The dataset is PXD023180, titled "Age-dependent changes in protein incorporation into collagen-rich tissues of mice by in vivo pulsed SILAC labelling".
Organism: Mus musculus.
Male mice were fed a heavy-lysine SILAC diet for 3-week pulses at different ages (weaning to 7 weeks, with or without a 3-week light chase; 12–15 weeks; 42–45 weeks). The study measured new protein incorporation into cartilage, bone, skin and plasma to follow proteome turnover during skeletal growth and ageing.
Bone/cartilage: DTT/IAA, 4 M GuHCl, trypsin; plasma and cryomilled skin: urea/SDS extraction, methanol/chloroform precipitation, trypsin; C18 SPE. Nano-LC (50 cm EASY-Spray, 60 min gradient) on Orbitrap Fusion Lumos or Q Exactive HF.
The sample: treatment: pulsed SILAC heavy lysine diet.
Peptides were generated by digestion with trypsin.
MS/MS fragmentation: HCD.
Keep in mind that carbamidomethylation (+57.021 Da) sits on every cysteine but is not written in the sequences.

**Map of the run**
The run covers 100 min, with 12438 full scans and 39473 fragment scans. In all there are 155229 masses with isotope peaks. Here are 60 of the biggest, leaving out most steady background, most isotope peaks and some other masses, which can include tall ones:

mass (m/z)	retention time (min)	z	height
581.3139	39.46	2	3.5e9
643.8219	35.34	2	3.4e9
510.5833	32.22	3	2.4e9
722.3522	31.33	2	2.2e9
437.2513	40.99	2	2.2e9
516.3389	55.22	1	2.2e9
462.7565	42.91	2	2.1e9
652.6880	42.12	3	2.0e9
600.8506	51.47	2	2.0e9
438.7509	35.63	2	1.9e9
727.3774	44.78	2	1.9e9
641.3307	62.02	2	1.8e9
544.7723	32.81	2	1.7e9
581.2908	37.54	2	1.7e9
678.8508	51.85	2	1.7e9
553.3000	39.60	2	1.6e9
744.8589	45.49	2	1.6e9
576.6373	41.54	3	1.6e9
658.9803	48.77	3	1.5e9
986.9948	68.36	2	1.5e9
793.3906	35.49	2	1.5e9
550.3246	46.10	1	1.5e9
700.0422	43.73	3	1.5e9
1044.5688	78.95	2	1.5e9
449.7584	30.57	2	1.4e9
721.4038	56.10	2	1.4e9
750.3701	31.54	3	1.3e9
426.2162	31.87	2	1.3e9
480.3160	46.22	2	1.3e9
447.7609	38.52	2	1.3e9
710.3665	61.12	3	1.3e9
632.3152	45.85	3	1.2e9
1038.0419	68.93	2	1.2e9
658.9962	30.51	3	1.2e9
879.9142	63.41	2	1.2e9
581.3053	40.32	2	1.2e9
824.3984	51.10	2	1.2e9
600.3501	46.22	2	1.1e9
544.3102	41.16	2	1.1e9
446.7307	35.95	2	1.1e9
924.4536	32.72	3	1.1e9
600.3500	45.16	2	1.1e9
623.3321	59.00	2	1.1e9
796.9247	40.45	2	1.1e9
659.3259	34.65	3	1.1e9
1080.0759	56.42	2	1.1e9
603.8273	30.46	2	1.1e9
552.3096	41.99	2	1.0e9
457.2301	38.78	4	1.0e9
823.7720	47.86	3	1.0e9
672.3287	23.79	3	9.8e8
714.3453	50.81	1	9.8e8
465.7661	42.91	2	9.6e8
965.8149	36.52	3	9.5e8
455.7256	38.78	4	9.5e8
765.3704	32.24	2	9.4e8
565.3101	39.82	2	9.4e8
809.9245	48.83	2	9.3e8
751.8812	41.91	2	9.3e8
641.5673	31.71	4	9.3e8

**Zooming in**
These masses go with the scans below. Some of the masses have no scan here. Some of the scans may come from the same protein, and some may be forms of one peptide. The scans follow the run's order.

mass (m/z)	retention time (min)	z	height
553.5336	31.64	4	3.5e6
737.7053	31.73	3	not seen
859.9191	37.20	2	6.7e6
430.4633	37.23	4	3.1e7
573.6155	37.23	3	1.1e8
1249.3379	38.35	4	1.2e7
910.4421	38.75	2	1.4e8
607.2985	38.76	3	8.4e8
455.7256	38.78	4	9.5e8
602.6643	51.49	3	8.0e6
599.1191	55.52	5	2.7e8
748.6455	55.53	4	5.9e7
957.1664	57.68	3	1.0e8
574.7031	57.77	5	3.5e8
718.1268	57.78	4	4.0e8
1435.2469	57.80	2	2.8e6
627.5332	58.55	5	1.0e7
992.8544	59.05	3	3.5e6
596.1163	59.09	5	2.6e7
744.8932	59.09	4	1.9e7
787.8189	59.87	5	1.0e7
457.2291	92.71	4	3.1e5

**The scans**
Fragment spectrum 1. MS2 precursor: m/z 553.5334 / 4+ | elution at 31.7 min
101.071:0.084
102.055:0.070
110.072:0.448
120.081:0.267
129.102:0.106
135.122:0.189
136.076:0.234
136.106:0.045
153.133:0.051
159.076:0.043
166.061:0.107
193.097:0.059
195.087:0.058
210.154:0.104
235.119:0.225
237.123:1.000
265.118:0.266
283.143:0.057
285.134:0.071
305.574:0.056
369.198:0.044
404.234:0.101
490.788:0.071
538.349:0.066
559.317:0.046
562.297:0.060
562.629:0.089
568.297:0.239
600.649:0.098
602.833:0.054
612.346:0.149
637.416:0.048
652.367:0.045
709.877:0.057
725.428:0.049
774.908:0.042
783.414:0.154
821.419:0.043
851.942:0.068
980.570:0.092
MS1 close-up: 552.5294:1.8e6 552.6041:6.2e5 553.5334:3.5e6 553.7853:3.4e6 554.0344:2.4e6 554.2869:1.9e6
ID: TYFPHFDVSHGSAQVK[+6.0201]GHGK[+6.0201], almost certain, 99%
Protein: Alpha globin 1 (Hba-a1, Q91VB8)
Fragment assignments:
ion	m/z
y1	153.133
y2	210.154
y4	404.234
y5	538.349
y6	637.416
y10	980.570
y10(2+)	490.788
y11(2+)	559.317
y12(2+)	602.833
y13(2+)	652.367
y14(2+)	709.877
y15(2+)	783.414
y16(2+)	851.942
y16(3+)	568.297
y17(3+)	600.649
b2	265.118
y1-H2O	135.122
y1-NH3	136.106
a2	237.123
internal SA	159.076
internal HG	195.087
internal PH	235.119
internal HF	285.134
immonium Q	101.071
immonium H	110.072
immonium F	120.081
immonium Y	136.076

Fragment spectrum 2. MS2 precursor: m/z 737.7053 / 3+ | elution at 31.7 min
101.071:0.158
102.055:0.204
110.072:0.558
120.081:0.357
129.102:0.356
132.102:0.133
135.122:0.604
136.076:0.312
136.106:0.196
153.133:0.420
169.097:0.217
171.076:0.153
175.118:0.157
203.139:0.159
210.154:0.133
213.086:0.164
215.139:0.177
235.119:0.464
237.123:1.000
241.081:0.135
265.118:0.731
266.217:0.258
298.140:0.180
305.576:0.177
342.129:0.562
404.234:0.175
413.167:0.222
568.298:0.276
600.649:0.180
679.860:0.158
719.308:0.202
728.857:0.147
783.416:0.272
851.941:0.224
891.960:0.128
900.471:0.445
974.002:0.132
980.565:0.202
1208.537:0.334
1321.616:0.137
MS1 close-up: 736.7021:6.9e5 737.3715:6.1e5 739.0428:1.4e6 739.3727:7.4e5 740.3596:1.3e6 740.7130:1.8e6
Same neutral mass as scan 1, at another charge and at about the same time. Shared peaks include scan 1's b2, y1, y2, y4, y10, y15(2+), y16(2+) and y17(3+).
ID: TYFPHFDVSHGSAQVK[+6.0201]GHGK[+6.0201], highly likely, 90%
Protein: Alpha globin 1 (Hba-a1, Q91VB8)
Fragment assignments:
ion	m/z
y1	153.133
y2	210.154
y4	404.234
y10	980.565
y15(2+)	783.416
y16(2+)	851.941
y17(2+)	900.471
y17(3+)	600.649
y18(2+)	974.002
b2	265.118
y1-H2O	135.122
y1-NH3	136.106
y17-NH3(2+)	891.960
a2	237.123
internal PH	235.119
immonium Q	101.071
immonium H	110.072
immonium F	120.081
immonium Y	136.076

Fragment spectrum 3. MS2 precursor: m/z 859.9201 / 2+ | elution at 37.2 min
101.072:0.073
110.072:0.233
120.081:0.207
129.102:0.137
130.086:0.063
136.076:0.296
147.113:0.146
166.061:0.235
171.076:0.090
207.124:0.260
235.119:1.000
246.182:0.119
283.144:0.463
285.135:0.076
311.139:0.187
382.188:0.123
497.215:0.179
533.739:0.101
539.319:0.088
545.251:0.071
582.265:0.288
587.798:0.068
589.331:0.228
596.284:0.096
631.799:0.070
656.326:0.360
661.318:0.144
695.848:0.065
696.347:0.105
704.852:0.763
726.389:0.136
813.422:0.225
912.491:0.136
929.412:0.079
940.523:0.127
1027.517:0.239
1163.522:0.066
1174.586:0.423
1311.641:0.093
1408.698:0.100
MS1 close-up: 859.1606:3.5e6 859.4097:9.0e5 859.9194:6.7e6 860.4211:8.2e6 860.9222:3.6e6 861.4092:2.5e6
ID: YFPHFDVSHGSAQVK, almost certain, 99%
Protein: Alpha globin 1 (Hba-a1, Q91VB8)
Fragment assignments:
ion	m/z
y1	147.113
y2	246.182
y6	589.331
y7	726.389
y8	813.422
y9	912.491
y10	1027.517
y11	1174.586
y11(2+)	587.798
y12	1311.641
y12(2+)	656.326
y13	1408.698
y13(2+)	704.852
b2	311.139
b4	545.251
y1-H2O	129.102
y1-NH3	130.086
y13-H2O(2+)	695.848
a2	283.144
internal PH-CO	207.124
internal PH	235.119
internal HF	285.135
internal FPH	382.188
internal PHFD	497.215
internal PHFDV	596.284
immonium Q	101.072
immonium H	110.072
immonium F	120.081
immonium Y	136.076
y13-H2O(2+) M+1	696.347

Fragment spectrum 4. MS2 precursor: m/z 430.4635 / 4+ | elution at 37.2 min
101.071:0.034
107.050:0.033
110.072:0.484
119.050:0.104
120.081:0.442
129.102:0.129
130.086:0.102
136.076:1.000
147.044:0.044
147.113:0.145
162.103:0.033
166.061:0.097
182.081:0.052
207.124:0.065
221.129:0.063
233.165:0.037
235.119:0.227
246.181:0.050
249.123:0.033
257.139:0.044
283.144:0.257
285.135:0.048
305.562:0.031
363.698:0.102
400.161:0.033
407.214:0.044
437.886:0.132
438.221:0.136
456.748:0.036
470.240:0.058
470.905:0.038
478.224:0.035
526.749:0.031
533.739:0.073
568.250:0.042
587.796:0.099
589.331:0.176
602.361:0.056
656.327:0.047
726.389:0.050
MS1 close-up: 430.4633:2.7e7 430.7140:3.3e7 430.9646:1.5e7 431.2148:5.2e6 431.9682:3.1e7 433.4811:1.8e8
The same neutral mass as scan 3, at another charge and at about the same time. The peaks in common include that scan's y1, y2, y6, y7, y11(2+) and y12(2+).
ID: YFPHFDVSHGSAQVK, almost certain, 99%
Protein: Alpha globin 1 (Hba-a1, Q91VB8)
Fragment assignments:
ion	m/z
y1	147.113
y2	246.181
y6	589.331
y7	726.389
y7(2+)	363.698
y8(2+)	407.214
y9(2+)	456.748
y11(2+)	587.796
y12(2+)	656.327
y12(3+)	437.886
y13(3+)	470.240
y1-H2O	129.102
y1-NH3	130.086
a2	283.144
internal PH-CO	207.124
internal PH	235.119
internal HF-CO	257.139
internal HF	285.135
internal HFD	400.161
immonium Q	101.071
immonium H	110.072
immonium F	120.081
immonium Y	136.076
y12(3+) M+1	438.221

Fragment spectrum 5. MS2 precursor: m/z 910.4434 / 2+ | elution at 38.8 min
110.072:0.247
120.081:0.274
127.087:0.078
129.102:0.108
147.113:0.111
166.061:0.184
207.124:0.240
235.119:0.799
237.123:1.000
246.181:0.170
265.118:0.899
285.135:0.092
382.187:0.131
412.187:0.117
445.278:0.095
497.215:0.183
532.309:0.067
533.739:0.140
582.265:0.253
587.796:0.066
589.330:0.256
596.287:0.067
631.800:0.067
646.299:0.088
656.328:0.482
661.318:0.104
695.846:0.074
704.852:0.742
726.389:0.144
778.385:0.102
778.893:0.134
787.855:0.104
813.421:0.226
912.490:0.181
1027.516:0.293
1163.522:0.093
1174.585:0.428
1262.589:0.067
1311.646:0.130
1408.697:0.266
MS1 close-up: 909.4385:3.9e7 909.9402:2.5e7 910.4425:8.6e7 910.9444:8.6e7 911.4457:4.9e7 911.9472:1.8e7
Relative to scan 3, the neutral mass is about 101.05 Da heavier. The peaks in common include that scan's y9, y10, y11, y11(2+), y12, y12(2+), y13 and y13(2+). Shifted by that mass: that scan's b2 to 412.187 (b3 here), b4 to 646.299 (b5 here).
ID: TYFPHFDVSHGSAQVK, almost certain, 99%
Protein: Alpha globin 1 (Hba-a1, Q91VB8)
Fragment assignments:
ion	m/z
y1	147.113
y2	246.181
y4	445.278
y5	532.309
y6	589.330
y7	726.389
y8	813.421
y9	912.490
y10	1027.516
y11	1174.585
y11(2+)	587.796
y12	1311.646
y12(2+)	656.328
y13	1408.697
y13(2+)	704.852
y14(2+)	778.385
b2	265.118
b3	412.187
b5	646.299
b14(2+)	787.855
y1-H2O	129.102
y13-H2O(2+)	695.846
a2	237.123
internal PH-CO	207.124
internal PH	235.119
internal HF	285.135
internal FPH	382.187
internal PHFD	497.215
internal PHFDV	596.287
immonium H	110.072
immonium F	120.081
y14(2+) M+1	778.893

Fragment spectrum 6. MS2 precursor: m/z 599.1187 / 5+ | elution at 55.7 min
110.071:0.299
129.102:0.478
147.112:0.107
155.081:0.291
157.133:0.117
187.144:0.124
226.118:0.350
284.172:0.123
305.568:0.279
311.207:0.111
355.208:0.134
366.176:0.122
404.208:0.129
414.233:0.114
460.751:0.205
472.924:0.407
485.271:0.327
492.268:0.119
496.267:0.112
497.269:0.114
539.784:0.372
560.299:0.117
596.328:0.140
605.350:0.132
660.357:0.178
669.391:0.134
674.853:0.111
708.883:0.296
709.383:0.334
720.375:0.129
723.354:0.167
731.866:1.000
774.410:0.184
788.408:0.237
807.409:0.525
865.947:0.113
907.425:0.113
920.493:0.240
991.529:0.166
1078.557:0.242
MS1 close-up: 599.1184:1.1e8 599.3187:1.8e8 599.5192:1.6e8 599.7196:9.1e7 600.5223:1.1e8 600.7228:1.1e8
ID: KVADALANAAGHLDDLPGALSALSDLHAHK, almost certain, 99%
Protein: Alpha globin 1 (Hba-a1, Q91VB8)
Fragment assignments:
ion	m/z
y1	147.112
y2	284.172
y3	355.208
y4	492.268
y5	605.350
y6	720.375
y7	807.409
y7(2+)	404.208
y8	920.493
y8(2+)	460.751
y9	991.529
y9(2+)	496.267
y10	1078.557
y10(2+)	539.784
y11(2+)	596.328
y13(2+)	660.357
y14(2+)	708.883
y14(3+)	472.924
b4	414.233
b5	485.271
b7	669.391
b12(2+)	560.299
b15(2+)	731.866
b16(2+)	788.408
y1-H2O	129.102
b15-NH3(2+)	723.354
internal PG	155.081
internal PGA	226.118
internal HLD	366.176
internal PGALSA	497.269
immonium H	110.071
y14(2+) M+1	709.383

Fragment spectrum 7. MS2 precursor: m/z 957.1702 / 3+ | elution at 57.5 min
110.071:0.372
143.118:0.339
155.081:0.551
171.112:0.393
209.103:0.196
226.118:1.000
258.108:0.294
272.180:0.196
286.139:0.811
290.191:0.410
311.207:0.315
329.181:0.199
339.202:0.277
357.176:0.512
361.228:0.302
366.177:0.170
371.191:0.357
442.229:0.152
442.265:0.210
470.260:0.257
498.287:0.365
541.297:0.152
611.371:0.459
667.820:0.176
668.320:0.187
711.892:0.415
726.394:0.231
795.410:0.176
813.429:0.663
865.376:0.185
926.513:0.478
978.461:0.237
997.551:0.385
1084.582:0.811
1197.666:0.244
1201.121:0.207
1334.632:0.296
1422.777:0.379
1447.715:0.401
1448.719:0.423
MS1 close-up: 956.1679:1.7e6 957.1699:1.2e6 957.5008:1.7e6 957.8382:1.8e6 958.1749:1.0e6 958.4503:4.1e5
ID: VADALANAAGHLDDLPGALSALSDLHAHK[+6.0201], almost certain, 99%
Protein: Alpha globin 1 (Hba-a1, Q91VB8)
Fragment assignments:
ion	m/z
y2	290.191
y3	361.228
y4	498.287
y5	611.371
y6	726.394
y7	813.429
y8	926.513
y9	997.551
y10	1084.582
y11	1197.666
y14	1422.777
y14(2+)	711.892
b2	171.112
b3	286.139
b4	357.176
b5	470.260
b6	541.297
b14	1334.632
b14(2+)	667.820
b15	1447.715
y2-H2O	272.180
a2	143.118
a4	329.181
a5	442.265
internal PG	155.081
internal HA	209.103
internal PGA	226.118
internal ADA	258.108
internal LPGA	339.202
internal HLD	366.177
internal ADAL	371.191
immonium H	110.071
b14(2+) M+1	668.320
b15 M+1	1448.719

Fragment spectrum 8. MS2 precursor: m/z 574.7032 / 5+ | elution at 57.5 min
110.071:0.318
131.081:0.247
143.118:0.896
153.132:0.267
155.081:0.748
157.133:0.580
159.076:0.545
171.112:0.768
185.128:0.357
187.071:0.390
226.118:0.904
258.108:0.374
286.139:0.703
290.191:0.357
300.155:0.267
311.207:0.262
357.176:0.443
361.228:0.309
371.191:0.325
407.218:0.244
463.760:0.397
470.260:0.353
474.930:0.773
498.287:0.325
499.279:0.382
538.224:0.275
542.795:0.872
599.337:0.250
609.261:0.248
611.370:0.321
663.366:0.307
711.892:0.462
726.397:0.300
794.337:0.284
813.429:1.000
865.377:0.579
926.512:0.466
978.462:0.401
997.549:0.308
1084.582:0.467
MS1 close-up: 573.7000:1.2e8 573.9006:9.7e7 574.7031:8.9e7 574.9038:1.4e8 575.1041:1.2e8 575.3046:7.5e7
The same neutral mass as scan 7, in a different charge state and at about the same time. Recurring here: that scan's y4, y5, y6, y7, y8, y9, y10 and y14(2+).
ID: VADALANAAGHLDDLPGALSALSDLHAHK[+6.0201], almost certain, 99%
Protein: Alpha globin 1 (Hba-a1, Q91VB8)
Fragment assignments:
ion	m/z
y1	153.132
y2	290.191
y3	361.228
y4	498.287
y5	611.370
y6	726.397
y7	813.429
y7(2+)	407.218
y8	926.512
y8(2+)	463.760
y9	997.549
y9(2+)	499.279
y10	1084.582
y10(2+)	542.795
y11(2+)	599.337
y13(2+)	663.366
y14(2+)	711.892
y14(3+)	474.930
b2	171.112
b3	286.139
b4	357.176
b5	470.260
a2	143.118
internal SA-CO	131.081
internal PG	155.081
internal AL-CO	157.133
internal SA	159.076
internal AL	185.128
internal AD	187.071
internal PGA	226.118
internal ADA	258.108
internal DAL	300.155
internal ADAL	371.191
immonium H	110.071

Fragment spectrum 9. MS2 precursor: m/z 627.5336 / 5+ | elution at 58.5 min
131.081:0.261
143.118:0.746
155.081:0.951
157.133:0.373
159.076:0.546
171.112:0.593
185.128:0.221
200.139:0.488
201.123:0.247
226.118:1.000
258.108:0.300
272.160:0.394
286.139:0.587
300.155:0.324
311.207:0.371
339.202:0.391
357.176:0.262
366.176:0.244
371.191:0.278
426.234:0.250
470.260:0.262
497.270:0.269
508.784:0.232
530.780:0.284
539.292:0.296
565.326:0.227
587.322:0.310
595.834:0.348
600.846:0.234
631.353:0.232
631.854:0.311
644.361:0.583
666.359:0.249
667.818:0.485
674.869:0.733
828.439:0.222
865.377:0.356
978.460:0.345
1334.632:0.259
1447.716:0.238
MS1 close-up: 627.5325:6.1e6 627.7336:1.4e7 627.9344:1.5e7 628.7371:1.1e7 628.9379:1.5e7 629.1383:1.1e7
ID: VADALANAAGHLDDLPGALSALSDLHAHKLR[+0.9840], about even, 40%
Protein: Alpha globin 1 (Hba-a1, Q91VB8), if the peptide is right
Fragment assignments:
ion	m/z
y9(2+)	539.292
y10(2+)	595.834
y11(2+)	631.353
y12(2+)	674.869
b2	171.112
b3	286.139
b4	357.176
b5	470.260
b14	1334.632
b14(2+)	667.818
b15	1447.716
y1-NH3	159.076
y2-NH3	272.160
y9-NH3(2+)	530.780
y10-NH3(2+)	587.322
y12-NH3(2+)	666.359
a2	143.118
internal PG	155.081
internal AL-CO	157.133
internal AL	185.128
internal LS	201.123
internal PGA	226.118
internal ADA	258.108
internal DAL	300.155
internal LPGA	339.202
internal HLD	366.176
internal ADAL	371.191
internal PGALS	426.234
internal PGALSA	497.270
y11(2+) M+1	631.854

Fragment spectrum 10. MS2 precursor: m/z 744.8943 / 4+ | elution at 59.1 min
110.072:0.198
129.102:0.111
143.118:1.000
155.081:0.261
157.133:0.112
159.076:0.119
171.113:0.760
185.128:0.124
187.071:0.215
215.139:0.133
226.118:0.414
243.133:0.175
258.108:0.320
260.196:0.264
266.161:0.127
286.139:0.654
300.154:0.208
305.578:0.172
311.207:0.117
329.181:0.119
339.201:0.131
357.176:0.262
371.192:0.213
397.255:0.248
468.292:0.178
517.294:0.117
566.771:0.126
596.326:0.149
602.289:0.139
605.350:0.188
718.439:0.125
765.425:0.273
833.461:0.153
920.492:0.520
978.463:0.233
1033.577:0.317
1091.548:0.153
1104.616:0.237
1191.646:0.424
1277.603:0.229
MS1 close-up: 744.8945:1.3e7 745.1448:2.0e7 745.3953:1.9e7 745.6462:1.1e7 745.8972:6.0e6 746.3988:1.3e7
Against scan 7, the neutral mass is about 107.06 Da heavier. Recurring here: that scan's b2, b3 and b4. Shifted by that mass: scan 7's y2 to 397.255 (y3 here), y3 to 468.292 (y4 here), y4 to 605.350 (y5 here), y5 to 718.439 (y6 here), y6 to 833.461 (y7 here).
ID: VADALANAAGHLDDLPGALSALSDLHAHKL, highly likely, 90%
Protein: Alpha globin 1 (Hba-a1, Q91VB8)
Fragment assignments:
ion	m/z
y2	260.196
y3	397.255
y4	468.292
y5	605.350
y6	718.439
y7	833.461
y8	920.492
y9	1033.577
y9(2+)	517.294
y10	1104.616
y11	1191.646
y11(2+)	596.326
y15(2+)	765.425
b2	171.113
b3	286.139
b4	357.176
a2	143.118
a4	329.181
internal PG	155.081
internal AL-CO	157.133
internal SA	159.076
internal AL	185.128
internal AD	187.071
internal PGA	226.118
internal ADA	258.108
internal HK	266.161
internal DAL	300.154
internal LPGA	339.201
internal ADAL	371.192
immonium H	110.072

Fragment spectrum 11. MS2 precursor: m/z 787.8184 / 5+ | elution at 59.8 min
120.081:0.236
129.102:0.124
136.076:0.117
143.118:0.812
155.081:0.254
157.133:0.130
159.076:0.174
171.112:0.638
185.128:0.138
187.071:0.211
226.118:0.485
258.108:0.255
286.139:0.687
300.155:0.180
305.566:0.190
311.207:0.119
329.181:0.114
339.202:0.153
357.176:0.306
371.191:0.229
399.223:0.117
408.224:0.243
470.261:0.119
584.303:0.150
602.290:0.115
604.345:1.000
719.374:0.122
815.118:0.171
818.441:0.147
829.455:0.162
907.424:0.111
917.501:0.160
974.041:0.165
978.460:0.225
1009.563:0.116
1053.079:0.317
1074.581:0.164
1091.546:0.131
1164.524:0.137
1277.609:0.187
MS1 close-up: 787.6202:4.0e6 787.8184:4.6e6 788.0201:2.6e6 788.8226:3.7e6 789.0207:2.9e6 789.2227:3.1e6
ID: VADALAN[+0.9840]AAGHLDDLPGALSALSDLHAHKLRVDPVNFK as its M+2 isotope, about even, 50%; or VADALANAAGHLDDLPGALSALSDLHAHKLRVDPVNFK as its M+3 isotope, less likely, 10%
Deamidation and a 13C precursor both add about 1 Da.
Protein: Alpha globin 1 (Hba-a1, Q91VB8), if the peptide is right
Fragment assignments for the leading candidate:
ion	m/z
y3	408.224
y5	604.345
y6	719.374
y7	818.441
b2	171.112
b3	286.139
b4	357.176
b5	470.261
y1-H2O	129.102
b13-NH3(2+)	602.290
a2	143.118
a4	329.181
internal PG	155.081
internal AL-CO	157.133
internal SA	159.076
internal AL	185.128
internal AD	187.071
internal PGA	226.118
internal ADA	258.108
internal DAL	300.155
internal LPGA	339.202
internal ADAL	371.191
immonium F	120.081

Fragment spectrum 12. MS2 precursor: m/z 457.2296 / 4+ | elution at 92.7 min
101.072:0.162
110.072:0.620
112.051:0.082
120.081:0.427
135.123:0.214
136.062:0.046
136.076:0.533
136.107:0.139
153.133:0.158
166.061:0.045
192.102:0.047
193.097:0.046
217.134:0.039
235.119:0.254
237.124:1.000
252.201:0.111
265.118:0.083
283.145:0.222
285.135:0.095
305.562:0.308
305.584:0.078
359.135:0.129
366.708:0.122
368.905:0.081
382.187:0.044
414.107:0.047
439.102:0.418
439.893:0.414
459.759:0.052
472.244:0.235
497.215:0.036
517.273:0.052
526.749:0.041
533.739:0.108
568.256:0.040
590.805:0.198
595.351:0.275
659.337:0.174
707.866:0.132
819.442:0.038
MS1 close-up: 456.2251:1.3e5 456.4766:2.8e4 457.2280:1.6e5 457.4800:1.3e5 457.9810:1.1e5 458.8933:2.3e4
Relative to scan 5, the neutral mass is about 6.02 Da heavier. Shared peaks include that scan's b2. Moved by the same mass, divided by the ion's charge: that scan's y1 to 153.133, y2 to 252.201, y6 to 595.351, y8 to 819.442, y11(2+) to 590.805.
ID: TYFPHFDVSHGSAQVK[+6.0201], almost certain, 99%
Protein: Alpha globin 1 (Hba-a1, Q91VB8)
Fragment assignments:
ion	m/z
y1	153.133
y2	252.201
y6	595.351
y7(2+)	366.708
y8	819.442
y9(2+)	459.759
y10(2+)	517.273
y11(2+)	590.805
y12(2+)	659.337
y12(3+)	439.893
y13(2+)	707.866
y13(3+)	472.244
b2	265.118
y1-H2O	135.123
y1-NH3	136.107
a2	237.124
internal PH	235.119
internal HF	285.135
internal FPH	382.187
internal PHFD	497.215
immonium Q	101.072
immonium H	110.072
immonium F	120.081
immonium Y	136.076

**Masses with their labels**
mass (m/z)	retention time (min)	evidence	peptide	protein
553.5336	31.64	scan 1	TYFPHFDVSHGSAQVK[+6.0201]GHGK[+6.0201]	Hba-a1
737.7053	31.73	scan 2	TYFPHFDVSHGSAQVK[+6.0201]GHGK[+6.0201]	Hba-a1
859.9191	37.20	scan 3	YFPHFDVSHGSAQVK	Hba-a1
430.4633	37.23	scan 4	YFPHFDVSHGSAQVK	Hba-a1
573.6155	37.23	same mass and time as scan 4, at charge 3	YFPHFDVSHGSAQVK	Hba-a1
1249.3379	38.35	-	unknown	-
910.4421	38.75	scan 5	TYFPHFDVSHGSAQVK	Hba-a1
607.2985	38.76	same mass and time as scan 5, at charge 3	TYFPHFDVSHGSAQVK	Hba-a1
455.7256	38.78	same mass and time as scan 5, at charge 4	TYFPHFDVSHGSAQVK	Hba-a1
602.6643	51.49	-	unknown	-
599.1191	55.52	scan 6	KVADALANAAGHLDDLPGALSALSDLHAHK	Hba-a1
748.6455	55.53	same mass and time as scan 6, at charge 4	KVADALANAAGHLDDLPGALSALSDLHAHK	Hba-a1
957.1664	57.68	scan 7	VADALANAAGHLDDLPGALSALSDLHAHK[+6.0201]	Hba-a1
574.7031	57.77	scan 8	VADALANAAGHLDDLPGALSALSDLHAHK[+6.0201]	Hba-a1
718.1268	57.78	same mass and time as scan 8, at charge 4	VADALANAAGHLDDLPGALSALSDLHAHK[+6.0201]	Hba-a1
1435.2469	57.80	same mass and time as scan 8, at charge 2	VADALANAAGHLDDLPGALSALSDLHAHK[+6.0201]	Hba-a1
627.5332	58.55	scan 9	VADALANAAGHLDDLPGALSALSDLHAHKLR[+0.9840] (only a guess)	Hba-a1, if the peptide is right
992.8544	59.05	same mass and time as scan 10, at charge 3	VADALANAAGHLDDLPGALSALSDLHAHKL	Hba-a1
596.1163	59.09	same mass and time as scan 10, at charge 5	VADALANAAGHLDDLPGALSALSDLHAHKL	Hba-a1
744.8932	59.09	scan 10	VADALANAAGHLDDLPGALSALSDLHAHKL	Hba-a1
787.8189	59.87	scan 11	VADALAN[+0.9840]AAGHLDDLPGALSALSDLHAHKLRVDPVNFK as its M+2 isotope (uncertain)	Hba-a1, if the peptide is right
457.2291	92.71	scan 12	TYFPHFDVSHGSAQVK[+6.0201]	Hba-a1

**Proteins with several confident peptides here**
- Scans 1, 2, 3, 4, 5, 6, 7, 8, 10 and 12: 6 peptides of Alpha globin 1 (Hba-a1, Q91VB8). These scans cover residues 42-92 of its 142 residues. Scans 9 and 11 may belong here too.